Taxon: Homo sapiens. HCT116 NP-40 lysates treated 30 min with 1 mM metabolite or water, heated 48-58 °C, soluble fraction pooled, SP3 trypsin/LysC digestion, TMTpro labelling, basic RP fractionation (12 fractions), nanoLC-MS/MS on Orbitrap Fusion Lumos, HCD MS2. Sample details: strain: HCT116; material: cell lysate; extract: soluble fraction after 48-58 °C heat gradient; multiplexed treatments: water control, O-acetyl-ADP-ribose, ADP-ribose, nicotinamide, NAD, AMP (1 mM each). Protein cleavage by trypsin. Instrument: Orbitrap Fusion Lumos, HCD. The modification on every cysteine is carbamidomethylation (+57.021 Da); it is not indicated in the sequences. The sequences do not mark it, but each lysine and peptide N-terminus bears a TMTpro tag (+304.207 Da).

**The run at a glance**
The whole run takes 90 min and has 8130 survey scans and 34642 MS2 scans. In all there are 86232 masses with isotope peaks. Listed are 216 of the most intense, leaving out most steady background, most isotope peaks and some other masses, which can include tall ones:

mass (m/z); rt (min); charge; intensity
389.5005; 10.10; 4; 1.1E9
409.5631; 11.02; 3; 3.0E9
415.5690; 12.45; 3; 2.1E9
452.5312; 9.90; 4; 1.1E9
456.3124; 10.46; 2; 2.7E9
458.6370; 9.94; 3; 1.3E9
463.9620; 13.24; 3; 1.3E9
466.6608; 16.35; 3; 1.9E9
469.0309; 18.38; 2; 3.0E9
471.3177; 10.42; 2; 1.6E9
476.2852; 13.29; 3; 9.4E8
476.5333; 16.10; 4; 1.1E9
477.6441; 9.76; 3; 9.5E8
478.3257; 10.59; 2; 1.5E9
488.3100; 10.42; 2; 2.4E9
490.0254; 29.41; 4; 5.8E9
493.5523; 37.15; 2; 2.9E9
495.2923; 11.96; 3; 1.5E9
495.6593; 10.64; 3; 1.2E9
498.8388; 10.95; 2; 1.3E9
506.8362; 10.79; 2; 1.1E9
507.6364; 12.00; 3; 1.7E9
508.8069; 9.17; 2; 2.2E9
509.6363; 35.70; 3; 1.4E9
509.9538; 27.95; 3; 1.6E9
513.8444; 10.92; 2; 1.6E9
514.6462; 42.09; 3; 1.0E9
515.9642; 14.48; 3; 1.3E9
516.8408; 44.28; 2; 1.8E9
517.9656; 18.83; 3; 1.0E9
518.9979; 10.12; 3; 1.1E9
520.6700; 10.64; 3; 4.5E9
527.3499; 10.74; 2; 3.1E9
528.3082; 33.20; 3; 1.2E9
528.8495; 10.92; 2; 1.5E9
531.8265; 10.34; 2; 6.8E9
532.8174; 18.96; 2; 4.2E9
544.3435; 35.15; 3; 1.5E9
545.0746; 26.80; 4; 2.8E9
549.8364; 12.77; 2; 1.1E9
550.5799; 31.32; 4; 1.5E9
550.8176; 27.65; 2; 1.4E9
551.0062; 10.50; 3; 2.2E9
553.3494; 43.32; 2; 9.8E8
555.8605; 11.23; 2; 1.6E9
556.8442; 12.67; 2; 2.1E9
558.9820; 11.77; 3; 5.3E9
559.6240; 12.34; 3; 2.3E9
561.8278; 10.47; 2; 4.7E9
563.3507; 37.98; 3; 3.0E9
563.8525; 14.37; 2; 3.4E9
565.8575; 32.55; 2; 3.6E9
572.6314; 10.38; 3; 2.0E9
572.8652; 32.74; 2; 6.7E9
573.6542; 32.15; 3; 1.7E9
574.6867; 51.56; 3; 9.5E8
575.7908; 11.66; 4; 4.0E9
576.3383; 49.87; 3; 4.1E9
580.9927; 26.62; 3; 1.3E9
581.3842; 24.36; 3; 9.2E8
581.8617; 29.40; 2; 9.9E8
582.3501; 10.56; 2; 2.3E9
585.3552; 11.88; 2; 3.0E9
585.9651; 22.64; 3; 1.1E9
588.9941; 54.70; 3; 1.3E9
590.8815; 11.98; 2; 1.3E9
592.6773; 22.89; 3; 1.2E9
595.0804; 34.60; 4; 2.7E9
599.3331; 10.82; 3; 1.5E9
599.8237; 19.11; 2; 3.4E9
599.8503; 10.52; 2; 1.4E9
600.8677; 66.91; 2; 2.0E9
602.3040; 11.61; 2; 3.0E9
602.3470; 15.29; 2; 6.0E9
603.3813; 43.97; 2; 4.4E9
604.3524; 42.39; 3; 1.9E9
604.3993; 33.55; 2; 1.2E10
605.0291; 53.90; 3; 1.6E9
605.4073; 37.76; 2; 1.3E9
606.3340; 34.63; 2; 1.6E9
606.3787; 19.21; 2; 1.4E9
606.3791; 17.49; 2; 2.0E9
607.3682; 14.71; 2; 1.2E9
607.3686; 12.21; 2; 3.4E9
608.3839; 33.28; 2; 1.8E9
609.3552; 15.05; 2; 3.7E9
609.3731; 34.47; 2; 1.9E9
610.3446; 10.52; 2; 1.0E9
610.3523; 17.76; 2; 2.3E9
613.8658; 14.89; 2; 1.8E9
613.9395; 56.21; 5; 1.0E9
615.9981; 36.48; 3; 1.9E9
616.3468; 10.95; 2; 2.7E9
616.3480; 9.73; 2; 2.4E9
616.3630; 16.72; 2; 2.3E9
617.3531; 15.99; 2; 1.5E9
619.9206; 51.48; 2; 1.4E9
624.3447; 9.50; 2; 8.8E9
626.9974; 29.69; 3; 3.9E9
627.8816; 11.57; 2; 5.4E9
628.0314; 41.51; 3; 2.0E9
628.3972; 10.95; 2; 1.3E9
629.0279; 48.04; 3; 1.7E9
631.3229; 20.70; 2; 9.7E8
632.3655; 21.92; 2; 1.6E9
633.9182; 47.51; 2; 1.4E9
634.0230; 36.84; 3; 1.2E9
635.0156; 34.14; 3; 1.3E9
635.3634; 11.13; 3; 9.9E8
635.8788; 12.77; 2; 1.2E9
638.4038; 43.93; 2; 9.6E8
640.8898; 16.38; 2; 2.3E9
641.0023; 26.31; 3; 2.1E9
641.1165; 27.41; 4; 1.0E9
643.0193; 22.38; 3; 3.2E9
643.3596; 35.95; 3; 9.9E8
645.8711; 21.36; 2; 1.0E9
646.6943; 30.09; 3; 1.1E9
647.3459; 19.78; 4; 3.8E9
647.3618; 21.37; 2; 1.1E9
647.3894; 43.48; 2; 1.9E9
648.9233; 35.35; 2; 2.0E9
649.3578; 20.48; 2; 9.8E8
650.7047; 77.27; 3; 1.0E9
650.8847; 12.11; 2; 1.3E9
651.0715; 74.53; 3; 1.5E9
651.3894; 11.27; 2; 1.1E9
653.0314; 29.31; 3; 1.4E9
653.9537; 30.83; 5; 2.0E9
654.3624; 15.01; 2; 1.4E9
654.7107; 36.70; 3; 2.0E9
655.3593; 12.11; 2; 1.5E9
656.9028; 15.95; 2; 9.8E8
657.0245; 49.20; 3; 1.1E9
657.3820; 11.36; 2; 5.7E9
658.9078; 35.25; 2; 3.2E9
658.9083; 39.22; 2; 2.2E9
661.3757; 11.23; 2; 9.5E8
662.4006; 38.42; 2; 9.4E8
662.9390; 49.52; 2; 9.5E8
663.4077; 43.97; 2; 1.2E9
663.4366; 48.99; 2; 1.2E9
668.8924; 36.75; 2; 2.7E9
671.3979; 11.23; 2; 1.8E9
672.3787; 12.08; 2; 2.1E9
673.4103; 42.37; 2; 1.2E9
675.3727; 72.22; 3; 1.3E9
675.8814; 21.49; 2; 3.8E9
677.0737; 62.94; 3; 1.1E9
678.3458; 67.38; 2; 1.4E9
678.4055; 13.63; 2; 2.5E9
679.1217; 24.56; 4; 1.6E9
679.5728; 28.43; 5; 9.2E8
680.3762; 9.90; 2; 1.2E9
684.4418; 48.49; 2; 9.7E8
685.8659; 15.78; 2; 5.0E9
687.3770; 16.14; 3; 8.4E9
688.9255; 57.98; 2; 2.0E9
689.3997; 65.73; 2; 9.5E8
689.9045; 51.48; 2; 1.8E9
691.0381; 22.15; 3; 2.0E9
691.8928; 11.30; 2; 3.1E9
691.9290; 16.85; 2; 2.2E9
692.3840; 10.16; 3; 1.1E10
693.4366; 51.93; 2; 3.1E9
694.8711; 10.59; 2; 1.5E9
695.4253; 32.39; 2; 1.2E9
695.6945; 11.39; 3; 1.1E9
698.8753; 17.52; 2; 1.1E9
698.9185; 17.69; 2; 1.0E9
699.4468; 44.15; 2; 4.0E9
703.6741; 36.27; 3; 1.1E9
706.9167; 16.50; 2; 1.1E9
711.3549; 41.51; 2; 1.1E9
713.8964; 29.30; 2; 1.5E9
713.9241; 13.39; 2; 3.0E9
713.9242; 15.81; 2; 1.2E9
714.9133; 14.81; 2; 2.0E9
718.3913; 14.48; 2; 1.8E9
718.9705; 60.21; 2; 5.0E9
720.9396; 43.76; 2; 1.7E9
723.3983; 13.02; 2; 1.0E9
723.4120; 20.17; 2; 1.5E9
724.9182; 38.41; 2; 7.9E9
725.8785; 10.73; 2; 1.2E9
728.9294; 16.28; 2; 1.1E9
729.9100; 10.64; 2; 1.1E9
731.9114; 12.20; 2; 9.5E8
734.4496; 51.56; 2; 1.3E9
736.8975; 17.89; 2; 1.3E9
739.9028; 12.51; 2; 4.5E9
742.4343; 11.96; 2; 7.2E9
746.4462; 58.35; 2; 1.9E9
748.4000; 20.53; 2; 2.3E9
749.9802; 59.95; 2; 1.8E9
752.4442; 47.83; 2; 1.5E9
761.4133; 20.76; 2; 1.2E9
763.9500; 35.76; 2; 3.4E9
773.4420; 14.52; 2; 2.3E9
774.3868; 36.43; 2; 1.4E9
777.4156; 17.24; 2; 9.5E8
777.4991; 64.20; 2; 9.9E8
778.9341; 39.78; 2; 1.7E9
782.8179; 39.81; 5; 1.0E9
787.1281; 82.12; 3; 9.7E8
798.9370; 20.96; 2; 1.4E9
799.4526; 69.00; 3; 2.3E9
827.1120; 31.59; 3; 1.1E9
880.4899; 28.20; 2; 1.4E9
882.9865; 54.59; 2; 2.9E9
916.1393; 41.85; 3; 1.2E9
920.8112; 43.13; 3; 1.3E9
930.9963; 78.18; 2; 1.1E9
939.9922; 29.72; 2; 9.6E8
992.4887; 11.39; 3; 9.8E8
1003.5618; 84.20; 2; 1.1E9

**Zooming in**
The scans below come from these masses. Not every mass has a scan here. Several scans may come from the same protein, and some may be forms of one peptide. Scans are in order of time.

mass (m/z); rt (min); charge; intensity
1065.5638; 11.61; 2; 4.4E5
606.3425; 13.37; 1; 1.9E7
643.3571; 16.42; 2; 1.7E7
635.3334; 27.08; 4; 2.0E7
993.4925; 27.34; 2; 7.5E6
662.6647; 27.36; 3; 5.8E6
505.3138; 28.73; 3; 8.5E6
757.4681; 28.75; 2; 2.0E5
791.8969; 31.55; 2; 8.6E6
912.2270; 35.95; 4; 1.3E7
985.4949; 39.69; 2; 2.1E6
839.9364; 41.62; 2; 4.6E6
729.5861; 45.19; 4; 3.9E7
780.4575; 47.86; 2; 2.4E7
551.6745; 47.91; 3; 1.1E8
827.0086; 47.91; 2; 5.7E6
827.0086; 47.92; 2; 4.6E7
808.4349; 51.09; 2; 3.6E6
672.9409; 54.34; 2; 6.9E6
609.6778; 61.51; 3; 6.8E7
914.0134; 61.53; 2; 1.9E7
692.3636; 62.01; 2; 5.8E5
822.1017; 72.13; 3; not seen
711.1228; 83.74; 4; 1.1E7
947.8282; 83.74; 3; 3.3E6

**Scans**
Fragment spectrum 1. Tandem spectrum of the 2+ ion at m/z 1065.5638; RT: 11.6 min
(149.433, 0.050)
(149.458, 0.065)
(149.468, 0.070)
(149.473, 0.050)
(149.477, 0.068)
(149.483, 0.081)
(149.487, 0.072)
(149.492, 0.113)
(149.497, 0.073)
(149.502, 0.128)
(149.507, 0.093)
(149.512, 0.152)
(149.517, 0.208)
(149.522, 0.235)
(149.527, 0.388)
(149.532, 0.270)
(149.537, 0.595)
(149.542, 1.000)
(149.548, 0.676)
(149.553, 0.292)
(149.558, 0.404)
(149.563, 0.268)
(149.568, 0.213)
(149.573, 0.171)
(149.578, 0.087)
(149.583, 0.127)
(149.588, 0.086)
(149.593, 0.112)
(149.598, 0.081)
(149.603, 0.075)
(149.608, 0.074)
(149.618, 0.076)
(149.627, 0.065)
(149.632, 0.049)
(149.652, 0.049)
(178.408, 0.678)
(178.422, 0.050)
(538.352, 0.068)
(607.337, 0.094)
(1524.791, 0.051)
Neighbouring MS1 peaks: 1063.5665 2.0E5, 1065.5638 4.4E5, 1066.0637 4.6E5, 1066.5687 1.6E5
Fragment assignments:
| m/z | ion |
|---|---|
| 538.352 | y2+ +SK |
| 607.337 | b3+ +SNT |
Peptide matches:
- SNTPVNETATASDSK (40%)
Protein: Zinc finger protein 609 (ZNF609, O15014), if the peptide is right

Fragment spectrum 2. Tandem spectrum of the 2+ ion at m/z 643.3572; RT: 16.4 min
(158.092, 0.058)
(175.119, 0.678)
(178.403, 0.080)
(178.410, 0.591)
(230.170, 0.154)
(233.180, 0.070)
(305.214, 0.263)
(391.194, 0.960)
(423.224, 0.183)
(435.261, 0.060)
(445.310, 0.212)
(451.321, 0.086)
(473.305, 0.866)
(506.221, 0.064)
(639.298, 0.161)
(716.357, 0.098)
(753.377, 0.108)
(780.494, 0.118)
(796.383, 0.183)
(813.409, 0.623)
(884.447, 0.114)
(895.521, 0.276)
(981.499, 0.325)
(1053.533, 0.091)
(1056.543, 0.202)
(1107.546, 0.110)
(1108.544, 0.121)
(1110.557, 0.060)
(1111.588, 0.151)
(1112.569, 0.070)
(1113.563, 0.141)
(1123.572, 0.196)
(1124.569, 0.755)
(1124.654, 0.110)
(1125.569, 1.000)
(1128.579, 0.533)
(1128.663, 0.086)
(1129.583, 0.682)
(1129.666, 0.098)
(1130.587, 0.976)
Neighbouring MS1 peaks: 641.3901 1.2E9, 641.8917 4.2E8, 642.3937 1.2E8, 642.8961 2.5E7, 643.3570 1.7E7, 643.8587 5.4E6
Fragment assignments:
| m/z | ion |
|---|---|
| 175.119 | y1+ +R |
| 391.194 | y3+ +TD |
| 506.221 | y4+ +D |
| 716.357 | y6+ +PL |
| 813.409 | y7+ +P |
| 884.447 | y8+ +A |
| 473.305 | b2+ +PA |
| 780.494 | b5+ +PPL |
| 895.521 | b6+ +D |
| 1111.588 | b8+ +TD |
| 158.092 | y1-NH3+ |
| 796.383 | y7-NH3+ |
| 445.310 | a2+ |
| 423.224 | internal PPLD |
| 639.298 | internal PPLDTD |
| 305.214 | tag ion |
Peptide matches:
- PAPPLDTDR (99%)
Protein: DNA polymerase delta subunit 2 (POLD2, P49005)

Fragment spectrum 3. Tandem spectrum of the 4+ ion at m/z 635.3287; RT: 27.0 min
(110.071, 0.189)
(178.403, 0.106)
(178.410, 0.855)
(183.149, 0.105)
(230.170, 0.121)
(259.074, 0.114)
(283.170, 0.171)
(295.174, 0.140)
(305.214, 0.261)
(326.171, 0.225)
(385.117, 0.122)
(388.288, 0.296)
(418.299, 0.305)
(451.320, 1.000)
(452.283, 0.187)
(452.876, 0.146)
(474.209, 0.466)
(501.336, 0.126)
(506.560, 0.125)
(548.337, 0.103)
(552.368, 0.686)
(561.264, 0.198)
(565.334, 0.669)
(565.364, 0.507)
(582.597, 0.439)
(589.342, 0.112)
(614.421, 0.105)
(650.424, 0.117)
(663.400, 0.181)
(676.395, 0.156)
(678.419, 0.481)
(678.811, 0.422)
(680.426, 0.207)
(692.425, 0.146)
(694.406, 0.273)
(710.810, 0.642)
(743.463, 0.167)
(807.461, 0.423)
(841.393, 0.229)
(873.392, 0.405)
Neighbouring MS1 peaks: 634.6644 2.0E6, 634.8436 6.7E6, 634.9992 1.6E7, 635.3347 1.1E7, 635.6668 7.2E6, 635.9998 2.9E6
Fragment assignments:
| m/z | ion |
|---|---|
| 451.320 | y1+ +K |
| 552.368 | y2+ +T |
| 680.426 | y3+ +Q |
| 452.283 | b1+ +F |
| 589.342 | b2+ +H |
| 295.174 | b2++ |
| 710.810 | b9++ |
| 474.209 | b9+++ |
| 506.560 | b10+++ +P |
| 873.392 | b12++ +ID |
| 582.597 | b12+++ |
| 663.400 | y3-NH3+ |
| 326.171 | internal DPI |
| 110.071 | imm(H) |
| 305.214 | tag ion |
Peptide matches:
- FHM[Oxidation]DSETHDPIDLQTK (99%)
Protein: Exosome complex exonuclease RRP44 (DIS3, Q9Y2L1)

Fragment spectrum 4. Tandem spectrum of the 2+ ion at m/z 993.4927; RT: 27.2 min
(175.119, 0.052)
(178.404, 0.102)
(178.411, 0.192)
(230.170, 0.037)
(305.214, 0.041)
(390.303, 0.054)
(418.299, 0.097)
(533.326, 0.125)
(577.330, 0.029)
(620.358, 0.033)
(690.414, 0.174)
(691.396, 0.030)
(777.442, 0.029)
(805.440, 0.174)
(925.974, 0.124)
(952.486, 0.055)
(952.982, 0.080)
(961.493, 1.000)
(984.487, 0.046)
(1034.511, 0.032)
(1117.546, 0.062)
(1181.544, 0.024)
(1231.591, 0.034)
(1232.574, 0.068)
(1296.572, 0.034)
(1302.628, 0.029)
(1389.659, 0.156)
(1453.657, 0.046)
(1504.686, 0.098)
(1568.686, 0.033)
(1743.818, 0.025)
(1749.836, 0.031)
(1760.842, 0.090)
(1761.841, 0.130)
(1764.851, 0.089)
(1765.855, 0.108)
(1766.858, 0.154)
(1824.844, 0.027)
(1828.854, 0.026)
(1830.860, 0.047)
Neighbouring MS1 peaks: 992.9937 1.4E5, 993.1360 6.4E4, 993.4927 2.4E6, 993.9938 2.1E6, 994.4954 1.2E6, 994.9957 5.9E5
Fragment assignments:
| m/z | ion |
|---|---|
| 175.119 | y1+ +R |
| 577.330 | y5+ |
| 690.414 | y6+ +I |
| 1034.511 | y9+ +NDD |
| 1453.657 | y13+ |
| 1568.686 | y14+ +D |
| 418.299 | b1+ +I |
| 533.326 | b2+ +D |
| 620.358 | b3+ +S |
| 691.396 | b4+ +A |
| 805.440 | b5+ +N |
| 1181.544 | b8+ +M[Oxidation]ND |
| 1296.572 | b9+ +D |
| 1117.546 | y10-CH4SO+ |
| 1231.591 | y11-CH4SO+ |
| 1302.628 | y12-CH4SO+ |
| 1389.659 | y13-CH4SO+ |
| 1504.686 | y14-CH4SO+ |
| 1232.574 | b9-CH4SO+ |
| 390.303 | a1+ |
| 777.442 | a5+ |
| 961.493 | parent-CH4SO++ |
| 984.487 | parent-H2O++ |
| 305.214 | tag ion |
Peptide matches:
- IDSANM[Oxidation]NDDITTSLR (99%)
Protein: Exosome complex exonuclease RRP44 (DIS3, Q9Y2L1)

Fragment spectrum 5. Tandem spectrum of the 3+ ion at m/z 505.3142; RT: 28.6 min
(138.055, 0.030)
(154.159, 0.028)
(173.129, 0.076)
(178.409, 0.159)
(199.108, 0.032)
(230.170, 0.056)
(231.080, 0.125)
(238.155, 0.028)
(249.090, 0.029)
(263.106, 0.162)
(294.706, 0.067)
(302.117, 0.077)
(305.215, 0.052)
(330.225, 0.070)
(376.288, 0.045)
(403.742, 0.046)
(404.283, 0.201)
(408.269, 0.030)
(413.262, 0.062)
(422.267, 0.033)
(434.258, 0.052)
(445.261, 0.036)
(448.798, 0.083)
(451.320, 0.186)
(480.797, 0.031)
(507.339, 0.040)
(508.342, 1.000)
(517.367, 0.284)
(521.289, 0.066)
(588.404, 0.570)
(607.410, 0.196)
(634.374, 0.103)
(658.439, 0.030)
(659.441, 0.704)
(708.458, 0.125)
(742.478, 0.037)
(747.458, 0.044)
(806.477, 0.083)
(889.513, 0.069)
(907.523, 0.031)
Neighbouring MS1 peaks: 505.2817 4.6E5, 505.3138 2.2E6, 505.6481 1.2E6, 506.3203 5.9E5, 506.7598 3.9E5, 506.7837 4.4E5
Fragment assignments:
| m/z | ion |
|---|---|
| 451.320 | y1+ +K |
| 508.342 | y2+ +G |
| 607.410 | y3+ +V |
| 708.458 | y4+ +T |
| 404.283 | b1+ +V |
| 517.367 | b2+ +I |
| 588.404 | b3+ +A |
| 659.441 | b4+ +A |
| 806.477 | b5+ +M[Oxidation] |
| 907.523 | b6+ +T |
| 742.478 | b5-CH4SO+ |
| 889.513 | b6-H2O+ |
| 376.288 | a1+ |
| 231.080 | internal M[Oxidation]T-H2O |
| 249.090 | internal M[Oxidation]T |
| 305.215 | tag ion |
Peptide matches:
- VIAAM[Oxidation]TVGK (99%)
Protein: AP-2 complex subunit beta (AP2B1, P63010)

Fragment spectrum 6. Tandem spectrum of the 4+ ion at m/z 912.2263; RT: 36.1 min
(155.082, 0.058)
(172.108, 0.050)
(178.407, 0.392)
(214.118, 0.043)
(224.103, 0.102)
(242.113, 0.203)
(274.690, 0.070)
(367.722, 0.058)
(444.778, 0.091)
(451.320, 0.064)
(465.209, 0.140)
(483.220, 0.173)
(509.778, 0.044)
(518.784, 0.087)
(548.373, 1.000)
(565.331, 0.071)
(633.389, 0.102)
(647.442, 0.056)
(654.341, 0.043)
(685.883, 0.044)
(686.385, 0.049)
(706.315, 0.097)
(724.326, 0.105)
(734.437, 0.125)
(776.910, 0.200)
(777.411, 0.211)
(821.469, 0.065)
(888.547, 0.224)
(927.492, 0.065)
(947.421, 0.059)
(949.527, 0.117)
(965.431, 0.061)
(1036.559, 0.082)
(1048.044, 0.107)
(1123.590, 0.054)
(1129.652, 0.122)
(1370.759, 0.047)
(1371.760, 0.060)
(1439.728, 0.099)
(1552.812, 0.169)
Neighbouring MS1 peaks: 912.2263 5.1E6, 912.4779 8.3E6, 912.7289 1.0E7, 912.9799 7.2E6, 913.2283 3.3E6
Fragment assignments:
| m/z | ion |
|---|---|
| 451.320 | y1+ +K |
| 548.373 | y2+ +P |
| 274.690 | y2++ |
| 647.442 | y3+ +V |
| 888.547 | y6+ +PGS |
| 444.778 | y6++ |
| 1129.652 | y9+ +PGS |
| 565.331 | y9++ |
| 1370.759 | y12+ +PGS |
| 685.883 | y12++ |
| 633.389 | b3+ +TNL |
| 734.437 | b4+ +T |
| 821.469 | b5+ +S |
| 949.527 | b6+ +Q |
| 1036.559 | b7+ +S |
| 1123.590 | b8+ +S |
| 1439.728 | b11+ +TTN |
| 1552.812 | b12+ +L |
| 155.082 | internal PG |
| 224.103 | internal PGS-H2O |
| 242.113 | internal PGS |
| 483.220 | internal PGSPGS |
| 686.385 | y12++ isotope |
| 1371.760 | y12+ isotope |
Peptide matches:
- TNLTSQSSTTNLPGSPGSPGSPGSPGSPGSVPK (90%)
Protein: Serine/threonine-protein phosphatase 4 regulatory subunit 3A (PPP4R3A, Q6IN85)

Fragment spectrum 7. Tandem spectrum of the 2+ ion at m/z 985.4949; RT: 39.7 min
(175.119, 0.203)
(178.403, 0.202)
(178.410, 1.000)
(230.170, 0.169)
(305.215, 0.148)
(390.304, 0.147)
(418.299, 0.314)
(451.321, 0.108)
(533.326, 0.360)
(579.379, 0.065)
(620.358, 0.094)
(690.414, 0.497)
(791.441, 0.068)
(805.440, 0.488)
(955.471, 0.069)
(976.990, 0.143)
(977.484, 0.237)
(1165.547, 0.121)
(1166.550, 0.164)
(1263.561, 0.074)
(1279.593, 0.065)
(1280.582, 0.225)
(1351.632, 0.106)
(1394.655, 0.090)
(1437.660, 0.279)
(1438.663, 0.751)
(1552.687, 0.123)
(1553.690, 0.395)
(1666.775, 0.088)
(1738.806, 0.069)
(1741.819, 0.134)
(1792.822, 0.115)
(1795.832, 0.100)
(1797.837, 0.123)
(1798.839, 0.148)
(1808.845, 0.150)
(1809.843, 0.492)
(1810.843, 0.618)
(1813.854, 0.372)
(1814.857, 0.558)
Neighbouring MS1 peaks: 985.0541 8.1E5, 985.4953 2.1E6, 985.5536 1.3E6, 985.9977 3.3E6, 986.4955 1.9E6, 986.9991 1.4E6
Relative to scan 4, this peptide measures about 16.00 Da lighter. Recurring here: scan 4's b1+, b2+, b3+, b5+, y1+ and y6+. Shifted by that mass: that scan's b8+ to 1165.547, b9+ to 1280.582, y13+ to 1437.660, y14+ to 1552.687.
Fragment assignments:
| m/z | ion |
|---|---|
| 175.119 | y1+ +R |
| 690.414 | y6+ |
| 1279.593 | y11+ |
| 1437.660 | y13+ +SA |
| 1552.687 | y14+ +D |
| 418.299 | b1+ +I |
| 533.326 | b2+ +D |
| 620.358 | b3+ +S |
| 805.440 | b5+ +AN |
| 1165.547 | b8+ +MND |
| 1280.582 | b9+ +D |
| 1263.561 | b9-NH3+ |
| 390.304 | a1+ |
| 976.990 | parent-NH3++ |
| 305.215 | tag ion |
| 977.484 | parent-NH3++ isotope |
| 1166.550 | b8+ isotope |
Peptide matches:
- IDSANMNDDITTSLR (99%)
Protein: Exosome complex exonuclease RRP44 (DIS3, Q9Y2L1)

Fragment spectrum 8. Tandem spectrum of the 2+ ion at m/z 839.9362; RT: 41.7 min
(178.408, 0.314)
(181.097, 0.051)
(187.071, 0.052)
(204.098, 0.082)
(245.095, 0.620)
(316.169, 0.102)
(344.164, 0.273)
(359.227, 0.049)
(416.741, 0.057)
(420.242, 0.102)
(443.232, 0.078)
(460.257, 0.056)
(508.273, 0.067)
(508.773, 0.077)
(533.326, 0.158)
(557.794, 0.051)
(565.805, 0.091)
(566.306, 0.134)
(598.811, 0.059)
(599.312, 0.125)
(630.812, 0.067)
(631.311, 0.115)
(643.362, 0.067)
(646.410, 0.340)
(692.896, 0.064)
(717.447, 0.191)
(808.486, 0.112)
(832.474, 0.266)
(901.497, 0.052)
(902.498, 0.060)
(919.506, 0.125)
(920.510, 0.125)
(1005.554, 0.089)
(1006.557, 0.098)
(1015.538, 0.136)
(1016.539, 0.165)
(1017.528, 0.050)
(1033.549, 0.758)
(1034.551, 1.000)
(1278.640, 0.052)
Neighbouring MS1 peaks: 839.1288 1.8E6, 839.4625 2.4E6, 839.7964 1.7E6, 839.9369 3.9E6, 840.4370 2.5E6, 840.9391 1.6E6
Fragment assignments:
| m/z | ion |
|---|---|
| 204.098 | y2+ +AN |
| 420.242 | b1+ +D |
| 533.326 | b2+ +L |
| 646.410 | b3+ +I |
| 717.447 | b4+ +A |
| 832.474 | b5+ +D |
| 919.506 | b6+ +S |
| 1033.549 | b7+ +N |
| 187.071 | y2-NH3+ |
| 901.497 | b6-H2O+ |
| 1015.538 | b7-H2O+ |
| 1005.554 | a7+ |
| 344.164 | internal PM[Oxidation]V |
| 443.232 | internal PM[Oxidation]VV |
| 902.498 | b6-H2O+ isotope |
| 920.510 | b6+ isotope |
| 1006.557 | a7+ isotope |
| 1016.539 | b7-H2O+ isotope |
Peptide matches:
- DLIADSNPM[Oxidation]VVAN (99%)
Protein: AP-2 complex subunit beta (AP2B1, P63010)

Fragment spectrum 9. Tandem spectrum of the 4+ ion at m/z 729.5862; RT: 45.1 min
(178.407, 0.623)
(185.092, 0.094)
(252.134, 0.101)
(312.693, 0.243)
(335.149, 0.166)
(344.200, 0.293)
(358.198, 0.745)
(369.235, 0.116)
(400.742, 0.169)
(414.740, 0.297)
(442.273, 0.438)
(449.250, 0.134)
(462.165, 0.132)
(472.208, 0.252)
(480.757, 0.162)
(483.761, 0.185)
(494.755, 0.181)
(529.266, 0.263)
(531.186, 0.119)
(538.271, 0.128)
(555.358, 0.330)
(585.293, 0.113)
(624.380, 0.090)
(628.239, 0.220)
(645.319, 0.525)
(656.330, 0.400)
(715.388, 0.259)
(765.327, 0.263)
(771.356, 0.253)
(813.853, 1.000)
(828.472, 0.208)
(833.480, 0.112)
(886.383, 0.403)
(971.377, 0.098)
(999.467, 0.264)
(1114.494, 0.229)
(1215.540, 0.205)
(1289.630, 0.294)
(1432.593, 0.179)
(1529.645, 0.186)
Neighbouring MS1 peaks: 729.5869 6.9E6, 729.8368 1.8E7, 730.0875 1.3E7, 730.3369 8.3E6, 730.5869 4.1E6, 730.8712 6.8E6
Fragment assignments:
| m/z | ion |
|---|---|
| 335.149 | y2+ +CR |
| 472.208 | y3+ +H |
| 585.293 | y4+ +L |
| 656.330 | y5+ +A |
| 771.356 | y6+ +D |
| 886.383 | y7+ +D |
| 999.467 | y8+ +I |
| 1114.494 | y9+ +D |
| 1215.540 | y10+ +T |
| 1432.593 | y12+ +GC |
| 1529.645 | y13+ +P |
| 765.327 | y13++ |
| 813.853 | y14++ +P |
| 442.273 | b1+ +H |
| 555.358 | b2+ +L |
| 715.388 | b3+ +C |
| 358.198 | b3++ |
| 828.472 | b4+ +I |
| 414.740 | b4++ |
| 494.755 | b5++ +C |
| 538.271 | b6++ +S |
| 1289.630 | b8+ +VD |
| 645.319 | b8++ |
| 529.266 | b6-H2O++ |
| 252.134 | internal PPG |
| 462.165 | internal CSVD |
| 531.186 | internal PGCTD |
| 628.239 | internal PPGCTD |
Peptide matches:
- HLCICSVDPPGCTDIDDALHCR (99%)
Protein: Exosome complex exonuclease RRP44 (DIS3, Q9Y2L1)

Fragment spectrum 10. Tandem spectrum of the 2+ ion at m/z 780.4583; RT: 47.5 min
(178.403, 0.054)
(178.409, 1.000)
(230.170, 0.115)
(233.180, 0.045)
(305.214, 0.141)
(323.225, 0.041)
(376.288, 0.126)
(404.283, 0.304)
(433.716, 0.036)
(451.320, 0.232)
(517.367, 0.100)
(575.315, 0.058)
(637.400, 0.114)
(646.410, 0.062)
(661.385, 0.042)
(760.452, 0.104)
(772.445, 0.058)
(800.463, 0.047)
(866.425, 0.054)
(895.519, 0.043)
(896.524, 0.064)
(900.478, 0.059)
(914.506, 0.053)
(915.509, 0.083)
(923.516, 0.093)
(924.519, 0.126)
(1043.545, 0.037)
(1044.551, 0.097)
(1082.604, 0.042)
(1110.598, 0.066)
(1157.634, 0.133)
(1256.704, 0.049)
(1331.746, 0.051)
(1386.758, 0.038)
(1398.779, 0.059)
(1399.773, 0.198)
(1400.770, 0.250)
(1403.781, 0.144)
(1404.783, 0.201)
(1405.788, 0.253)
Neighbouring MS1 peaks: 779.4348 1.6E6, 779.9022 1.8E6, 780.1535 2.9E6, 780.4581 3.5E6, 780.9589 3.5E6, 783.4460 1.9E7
Fragment assignments:
| m/z | ion |
|---|---|
| 451.320 | y1+ +K |
| 637.400 | y2+ +W |
| 800.463 | y3+ +Y |
| 914.506 | y4+ +N |
| 1043.545 | y5+ +E |
| 404.283 | b1+ +V |
| 517.367 | b2+ +I |
| 646.410 | b3+ +E |
| 760.452 | b4+ +N |
| 923.516 | b5+ +Y |
| 376.288 | a1+ |
| 895.519 | a5+ |
| 305.214 | tag ion |
Peptide matches:
- VIENYWK (99%)
Protein: Serine/threonine-protein phosphatase 4 regulatory subunit 3A (PPP4R3A, Q6IN85)

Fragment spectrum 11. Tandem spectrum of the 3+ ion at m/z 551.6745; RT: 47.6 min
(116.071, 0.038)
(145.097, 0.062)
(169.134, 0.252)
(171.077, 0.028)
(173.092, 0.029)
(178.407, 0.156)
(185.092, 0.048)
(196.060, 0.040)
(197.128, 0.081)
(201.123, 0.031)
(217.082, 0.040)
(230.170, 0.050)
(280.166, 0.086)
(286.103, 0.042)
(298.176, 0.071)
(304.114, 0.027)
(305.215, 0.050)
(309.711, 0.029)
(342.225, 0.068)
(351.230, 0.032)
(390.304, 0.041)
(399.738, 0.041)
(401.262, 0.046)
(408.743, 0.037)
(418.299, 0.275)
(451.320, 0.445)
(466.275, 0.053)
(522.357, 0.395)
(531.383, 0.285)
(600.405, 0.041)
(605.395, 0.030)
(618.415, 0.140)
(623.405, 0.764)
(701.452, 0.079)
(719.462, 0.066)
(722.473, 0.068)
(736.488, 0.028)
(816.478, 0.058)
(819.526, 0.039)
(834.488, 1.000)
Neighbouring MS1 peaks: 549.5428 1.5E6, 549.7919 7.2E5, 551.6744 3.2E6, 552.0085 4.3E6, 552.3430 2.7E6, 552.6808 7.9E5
Fragment assignments:
| m/z | ion |
|---|---|
| 451.320 | y1+ +K |
| 522.357 | y2+ +A |
| 623.405 | y3+ +T |
| 722.473 | y4+ +V |
| 819.526 | y5+ +P |
| 418.299 | b1+ +L |
| 531.383 | b2+ +L |
| 618.415 | b3+ +S |
| 719.462 | b4+ +T |
| 834.488 | b5+ +D |
| 605.395 | y3-H2O+ |
| 401.262 | y5-H2O++ |
| 600.405 | b3-H2O+ |
| 701.452 | b4-H2O+ |
| 816.478 | b5-H2O+ |
| 390.304 | a1+ |
| 145.097 | internal TA-CO |
| 169.134 | internal PV-CO |
| 173.092 | internal TA |
| 197.128 | internal PV |
| 201.123 | internal LS |
| 217.082 | internal TD |
| 280.166 | internal PVT-H2O |
| 286.103 | internal STD-H2O |
| 298.176 | internal PVT |
| 304.114 | internal STD |
| 305.215 | tag ion |
Peptide matches:
- LLSTDPVTAK (99%)
Protein: AP-2 complex subunit beta (AP2B1, P63010)

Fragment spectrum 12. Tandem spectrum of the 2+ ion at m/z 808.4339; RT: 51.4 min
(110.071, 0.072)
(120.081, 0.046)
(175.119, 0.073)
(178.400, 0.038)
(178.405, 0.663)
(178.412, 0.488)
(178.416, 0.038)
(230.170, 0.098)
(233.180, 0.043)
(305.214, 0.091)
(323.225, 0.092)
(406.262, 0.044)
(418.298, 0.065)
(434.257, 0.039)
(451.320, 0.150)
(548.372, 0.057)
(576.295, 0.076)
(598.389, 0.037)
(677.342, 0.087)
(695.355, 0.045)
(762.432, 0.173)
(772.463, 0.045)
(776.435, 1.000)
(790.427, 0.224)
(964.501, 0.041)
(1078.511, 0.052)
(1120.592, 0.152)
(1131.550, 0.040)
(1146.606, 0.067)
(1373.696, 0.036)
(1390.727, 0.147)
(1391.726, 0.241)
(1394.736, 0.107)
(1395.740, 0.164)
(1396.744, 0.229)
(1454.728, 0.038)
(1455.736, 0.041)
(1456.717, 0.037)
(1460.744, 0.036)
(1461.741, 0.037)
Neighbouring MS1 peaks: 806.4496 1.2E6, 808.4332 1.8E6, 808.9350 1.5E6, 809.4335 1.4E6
Fragment assignments:
| m/z | ion |
|---|---|
| 175.119 | y1+ +R |
| 964.501 | y8+ |
| 406.262 | b1+ +T |
| 1146.606 | y10-CH4SO+ |
| 776.435 | parent-CH4SO++ |
| 120.081 | imm(F) |
| 305.214 | tag ion |
Peptide matches:
- TM[Oxidation]VQLGICAFR (90%)
Protein: Eukaryotic translation initiation factor 3 subunit C-like protein (EIF3CL, B5ME19) (or a close relative)

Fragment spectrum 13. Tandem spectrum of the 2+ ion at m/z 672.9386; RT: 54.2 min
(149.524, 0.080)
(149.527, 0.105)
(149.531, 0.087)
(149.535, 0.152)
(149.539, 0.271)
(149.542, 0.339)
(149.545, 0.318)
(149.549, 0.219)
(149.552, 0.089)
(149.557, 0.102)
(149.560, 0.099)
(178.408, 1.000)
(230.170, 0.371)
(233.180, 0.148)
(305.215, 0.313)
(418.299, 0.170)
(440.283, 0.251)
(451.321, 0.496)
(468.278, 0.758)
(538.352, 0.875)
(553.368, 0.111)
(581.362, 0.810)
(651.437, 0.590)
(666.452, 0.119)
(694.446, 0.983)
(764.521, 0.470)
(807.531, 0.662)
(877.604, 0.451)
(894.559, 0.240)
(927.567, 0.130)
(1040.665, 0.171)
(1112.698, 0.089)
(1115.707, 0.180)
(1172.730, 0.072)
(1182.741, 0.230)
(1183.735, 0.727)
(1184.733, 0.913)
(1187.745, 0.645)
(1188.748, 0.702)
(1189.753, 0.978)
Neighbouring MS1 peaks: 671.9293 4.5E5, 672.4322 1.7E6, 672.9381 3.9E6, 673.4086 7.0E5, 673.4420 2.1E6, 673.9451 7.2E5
Fragment assignments:
| m/z | ion |
|---|---|
| 538.352 | y4+ |
| 651.437 | y5+ +L |
| 764.521 | y6+ +L |
| 927.567 | y7+ +Y |
| 418.299 | b1+ +I |
| 581.362 | b2+ +Y |
| 694.446 | b3+ +L |
| 807.531 | b4+ +L |
| 553.368 | a2+ |
| 666.452 | a3+ |
| 305.215 | tag ion |
Peptide matches:
- IYLLRILH (90%)
Protein: Eukaryotic translation initiation factor 3 subunit C-like protein (EIF3CL, B5ME19) (or a close relative)

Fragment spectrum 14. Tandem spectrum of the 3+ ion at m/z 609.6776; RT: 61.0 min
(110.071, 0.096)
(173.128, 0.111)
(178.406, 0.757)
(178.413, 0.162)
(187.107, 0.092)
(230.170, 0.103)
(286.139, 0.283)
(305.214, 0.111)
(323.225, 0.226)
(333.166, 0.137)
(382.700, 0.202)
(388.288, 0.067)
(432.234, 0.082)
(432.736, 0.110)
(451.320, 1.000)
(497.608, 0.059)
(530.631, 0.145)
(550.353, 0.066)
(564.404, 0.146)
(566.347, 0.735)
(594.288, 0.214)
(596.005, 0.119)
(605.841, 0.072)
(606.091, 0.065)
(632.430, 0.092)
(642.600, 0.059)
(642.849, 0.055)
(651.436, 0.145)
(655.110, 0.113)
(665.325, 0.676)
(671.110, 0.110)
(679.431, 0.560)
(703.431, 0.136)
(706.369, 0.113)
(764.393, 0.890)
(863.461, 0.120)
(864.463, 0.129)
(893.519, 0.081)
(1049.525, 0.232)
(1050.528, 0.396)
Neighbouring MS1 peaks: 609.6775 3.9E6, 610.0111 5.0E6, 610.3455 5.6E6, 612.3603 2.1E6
Fragment assignments:
| m/z | ion |
|---|---|
| 451.320 | y1+ +K |
| 566.347 | y2+ +D |
| 679.431 | y3+ +L |
| 893.519 | y5+ +DV |
| 594.288 | b2+ +CE |
| 665.325 | b3+ +A |
| 764.393 | b4+ +V |
| 863.461 | b5+ +V |
| 1049.525 | b7+ +AD |
| 286.139 | internal VAD |
| 305.214 | tag ion |
| 864.463 | b5+ isotope |
Peptide matches:
- CEAVVADVLDK (99%)
Protein: Peroxisomal multifunctional enzyme type 2 (HSD17B4, P51659)

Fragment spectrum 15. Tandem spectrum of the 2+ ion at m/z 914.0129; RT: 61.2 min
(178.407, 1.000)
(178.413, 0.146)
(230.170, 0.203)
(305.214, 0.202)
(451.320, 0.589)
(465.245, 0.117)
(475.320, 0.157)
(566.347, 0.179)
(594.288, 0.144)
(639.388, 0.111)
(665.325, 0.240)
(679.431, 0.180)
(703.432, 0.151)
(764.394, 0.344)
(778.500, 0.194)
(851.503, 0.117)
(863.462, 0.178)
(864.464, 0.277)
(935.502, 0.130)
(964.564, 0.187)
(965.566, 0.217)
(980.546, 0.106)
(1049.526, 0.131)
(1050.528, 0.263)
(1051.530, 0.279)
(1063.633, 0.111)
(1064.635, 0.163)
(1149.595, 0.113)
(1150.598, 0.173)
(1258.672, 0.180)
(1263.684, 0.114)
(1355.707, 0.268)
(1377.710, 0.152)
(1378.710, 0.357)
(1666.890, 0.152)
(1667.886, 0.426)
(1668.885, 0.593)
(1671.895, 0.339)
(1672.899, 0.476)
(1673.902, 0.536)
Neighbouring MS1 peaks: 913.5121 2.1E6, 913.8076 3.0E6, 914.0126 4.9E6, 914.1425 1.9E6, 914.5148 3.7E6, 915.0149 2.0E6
The same neutral mass as scan 14, at another charge and at about the same time. The peaks in common include that scan's b2+, b3+, b4+, b5+, b7+, y1+, y2+ and y3+.
Fragment assignments:
| m/z | ion |
|---|---|
| 451.320 | y1+ +K |
| 566.347 | y2+ +D |
| 679.431 | y3+ +L |
| 778.500 | y4+ +V |
| 964.564 | y6+ +AD |
| 1063.633 | y7+ +V |
| 465.245 | b1+ +C |
| 594.288 | b2+ +E |
| 665.325 | b3+ +A |
| 764.394 | b4+ +V |
| 863.462 | b5+ +V |
| 1049.526 | b7+ +AD |
| 305.214 | tag ion |
| 965.566 | y6+ isotope |
Peptide matches:
- CEAVVADVLDK (99%)
Protein: Peroxisomal multifunctional enzyme type 2 (HSD17B4, P51659)

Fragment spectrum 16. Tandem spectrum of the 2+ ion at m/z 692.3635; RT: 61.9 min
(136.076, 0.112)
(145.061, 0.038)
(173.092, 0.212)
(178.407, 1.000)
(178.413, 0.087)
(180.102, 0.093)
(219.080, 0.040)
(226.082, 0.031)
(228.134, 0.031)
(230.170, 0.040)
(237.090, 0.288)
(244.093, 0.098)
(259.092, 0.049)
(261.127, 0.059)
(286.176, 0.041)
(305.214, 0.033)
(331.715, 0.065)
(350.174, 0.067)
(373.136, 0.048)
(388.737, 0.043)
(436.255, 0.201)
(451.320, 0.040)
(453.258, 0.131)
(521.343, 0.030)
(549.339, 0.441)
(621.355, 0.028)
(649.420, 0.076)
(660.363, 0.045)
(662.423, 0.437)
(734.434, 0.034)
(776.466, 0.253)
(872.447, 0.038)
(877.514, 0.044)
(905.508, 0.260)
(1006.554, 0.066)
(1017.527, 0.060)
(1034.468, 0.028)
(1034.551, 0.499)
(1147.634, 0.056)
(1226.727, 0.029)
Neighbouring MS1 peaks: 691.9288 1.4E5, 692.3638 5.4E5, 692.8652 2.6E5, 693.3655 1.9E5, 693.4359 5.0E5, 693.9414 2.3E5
Fragment assignments:
| m/z | ion |
|---|---|
| 237.090 | y2+ +M[Oxidation]A |
| 350.174 | y3+ +L |
| 436.255 | b1+ +M |
| 549.339 | b2+ +I |
| 662.423 | b3+ +I |
| 776.466 | b4+ +N |
| 905.508 | b5+ +E |
| 1034.551 | b6+ +E |
| 1147.634 | b7+ +L |
| 173.092 | y2-CH4SO+ |
| 219.080 | y2-H2O+ |
| 286.176 | y3-CH4SO+ |
| 1017.527 | b6-NH3+ |
| 521.343 | a2+ |
| 877.514 | a5+ |
| 1006.554 | a6+ |
| 660.363 | parent-CH4SO++ |
| 226.082 | internal NE-H2O |
| 228.134 | internal IN |
| 244.093 | internal NE |
| 259.092 | internal EE |
| 261.127 | internal LM[Oxidation] |
| 373.136 | internal NEE |
| 305.214 | tag ion |
Peptide matches:
- MIINEELM[Oxidation]A (99%)
Protein: Eukaryotic translation initiation factor 3 subunit C-like protein (EIF3CL, B5ME19) (or a close relative)

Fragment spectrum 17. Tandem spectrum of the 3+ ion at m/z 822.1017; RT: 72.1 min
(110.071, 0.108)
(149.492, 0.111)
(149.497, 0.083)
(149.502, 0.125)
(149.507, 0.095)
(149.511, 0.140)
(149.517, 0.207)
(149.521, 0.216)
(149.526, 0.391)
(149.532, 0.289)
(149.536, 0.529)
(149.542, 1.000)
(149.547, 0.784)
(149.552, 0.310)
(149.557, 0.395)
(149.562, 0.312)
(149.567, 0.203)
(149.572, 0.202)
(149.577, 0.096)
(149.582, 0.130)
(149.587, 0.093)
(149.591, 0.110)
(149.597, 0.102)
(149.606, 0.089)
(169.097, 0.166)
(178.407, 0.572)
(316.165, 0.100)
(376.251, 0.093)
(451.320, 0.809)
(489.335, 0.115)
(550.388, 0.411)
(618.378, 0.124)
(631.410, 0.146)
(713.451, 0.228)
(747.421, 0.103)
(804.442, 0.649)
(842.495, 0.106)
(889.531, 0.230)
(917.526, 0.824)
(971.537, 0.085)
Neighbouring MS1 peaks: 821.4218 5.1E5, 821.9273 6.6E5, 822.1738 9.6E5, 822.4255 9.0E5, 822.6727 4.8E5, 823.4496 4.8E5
Fragment assignments:
| m/z | ion |
|---|---|
| 451.320 | y1+ +K |
| 550.388 | y2+ +V |
| 713.451 | y3+ +Y |
| 842.495 | y4+ +E |
| 971.537 | y5+ +E |
| 376.251 | b1+ +A |
| 489.335 | b2+ +I |
| 618.378 | b3+ +E |
| 747.421 | b4+ +E |
| 804.442 | b5+ +G |
| 917.526 | b6+ +I |
| 889.531 | a6+ |
| 316.165 | internal PAF |
Peptide matches:
- AIEEGIPAFTCEEYVK (99%)
Protein: Exosome complex exonuclease RRP44 (DIS3, Q9Y2L1)

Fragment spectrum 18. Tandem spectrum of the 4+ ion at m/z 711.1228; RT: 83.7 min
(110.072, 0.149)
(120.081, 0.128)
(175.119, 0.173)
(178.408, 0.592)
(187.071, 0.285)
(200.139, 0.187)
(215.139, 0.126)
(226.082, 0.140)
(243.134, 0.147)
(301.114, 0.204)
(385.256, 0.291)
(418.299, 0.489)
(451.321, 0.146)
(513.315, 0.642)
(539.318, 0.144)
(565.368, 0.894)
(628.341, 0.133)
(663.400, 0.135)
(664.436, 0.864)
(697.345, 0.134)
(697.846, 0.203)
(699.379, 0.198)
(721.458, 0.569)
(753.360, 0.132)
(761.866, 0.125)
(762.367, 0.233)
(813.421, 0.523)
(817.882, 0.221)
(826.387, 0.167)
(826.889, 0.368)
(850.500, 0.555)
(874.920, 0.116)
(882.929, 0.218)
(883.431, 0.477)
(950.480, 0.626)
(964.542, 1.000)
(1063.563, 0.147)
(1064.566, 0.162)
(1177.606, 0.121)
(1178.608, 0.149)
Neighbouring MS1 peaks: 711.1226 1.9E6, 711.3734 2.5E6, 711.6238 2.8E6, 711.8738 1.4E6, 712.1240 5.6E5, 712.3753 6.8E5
Fragment assignments:
| m/z | ion |
|---|---|
| 175.119 | y1+ +R |
| 385.256 | y3+ +PL |
| 513.315 | y4+ +Q |
| 628.341 | y5+ +D |
| 699.379 | y6+ +A |
| 813.421 | y7+ +N |
| 950.480 | y8+ +H |
| 1063.563 | y9+ +L |
| 1177.606 | y10+ +N |
| 697.345 | y12++ +SE |
| 761.866 | y13++ +E |
| 826.387 | y14++ +E |
| 882.929 | y15++ +L |
| 418.299 | b1+ +I |
| 565.368 | b2+ +F |
| 664.436 | b3+ +V |
| 721.458 | b4+ +G |
| 850.500 | b5+ +E |
| 964.542 | b6+ +N |
| 753.360 | y13-NH3++ |
| 817.882 | y14-NH3++ |
| 187.071 | internal GE |
| 215.139 | internal LE-CO |
| 243.134 | internal LE |
| 301.114 | internal GEN |
| 110.072 | imm(H) |
| 120.081 | imm(F) |
| 697.846 | y12++ isotope |
| 1064.566 | y9+ isotope |
| 1178.608 | y10+ isotope |
Peptide matches:
- IFVGENILEESENLHNADQPLR (99%)
Protein: Eukaryotic translation initiation factor 3 subunit C-like protein (EIF3CL, B5ME19) (or a close relative)

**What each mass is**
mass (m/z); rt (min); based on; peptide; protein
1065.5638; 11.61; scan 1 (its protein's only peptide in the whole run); SNTPVNETATASDSK (only a guess); ZNF609, if the peptide is right (rests on one peptide)
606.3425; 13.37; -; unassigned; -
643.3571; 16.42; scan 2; PAPPLDTDR; POLD2
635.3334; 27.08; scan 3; FHM[Oxidation]DSETHDPIDLQTK; DIS3
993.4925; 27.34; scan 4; IDSANM[Oxidation]NDDITTSLR; DIS3
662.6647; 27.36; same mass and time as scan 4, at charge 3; IDSANM[Oxidation]NDDITTSLR; DIS3
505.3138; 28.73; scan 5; VIAAM[Oxidation]TVGK; AP2B1
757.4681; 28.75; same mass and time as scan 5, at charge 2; VIAAM[Oxidation]TVGK; AP2B1
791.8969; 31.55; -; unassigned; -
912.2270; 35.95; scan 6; TNLTSQSSTTNLPGSPGSPGSPGSPGSPGSVPK; PPP4R3A
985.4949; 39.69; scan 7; IDSANMNDDITTSLR; DIS3
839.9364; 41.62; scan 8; DLIADSNPM[Oxidation]VVAN; AP2B1
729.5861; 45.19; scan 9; HLCICSVDPPGCTDIDDALHCR; DIS3
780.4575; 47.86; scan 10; VIENYWK; PPP4R3A
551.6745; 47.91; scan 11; LLSTDPVTAK; AP2B1
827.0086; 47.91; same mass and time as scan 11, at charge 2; LLSTDPVTAK; AP2B1
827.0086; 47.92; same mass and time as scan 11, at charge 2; LLSTDPVTAK; AP2B1
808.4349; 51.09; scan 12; TM[Oxidation]VQLGICAFR; EIF3CL (or a close relative)
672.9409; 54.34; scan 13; IYLLRILH; EIF3CL (or a close relative)
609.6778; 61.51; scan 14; CEAVVADVLDK; HSD17B4
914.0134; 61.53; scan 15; CEAVVADVLDK; HSD17B4
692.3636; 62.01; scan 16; MIINEELM[Oxidation]A; EIF3CL (or a close relative)
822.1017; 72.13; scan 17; AIEEGIPAFTCEEYVK; DIS3
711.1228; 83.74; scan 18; IFVGENILEESENLHNADQPLR; EIF3CL (or a close relative)
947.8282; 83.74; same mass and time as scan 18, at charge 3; IFVGENILEESENLHNADQPLR; EIF3CL (or a close relative)

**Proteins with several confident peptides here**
- Scans 3, 4, 7, 9 and 17: 4 peptides of Exosome complex exonuclease RRP44 (DIS3, Q9Y2L1). These scans cover residues 184-199, 472-493, 597-611 and 639-654 of its 958 residues.
- Scans 5, 8 and 11: 3 peptides of AP-2 complex subunit beta (AP2B1, P63010). These scans cover residues 37-45, 167-179 and 529-538 of its 937 residues.
- Scans 6 and 10: 2 peptides of Serine/threonine-protein phosphatase 4 regulatory subunit 3A (PPP4R3A, Q6IN85). These scans cover residues 620-626 and 754-786 of its 833 residues.
- Scans 12, 13, 16 and 18: 4 peptides of Eukaryotic translation initiation factor 3 subunit C-like protein (EIF3CL, B5ME19). These scans cover residues 419-440, 503-510, 613-623 and 826-834 of its 914 residues. Each could also come from a close relative.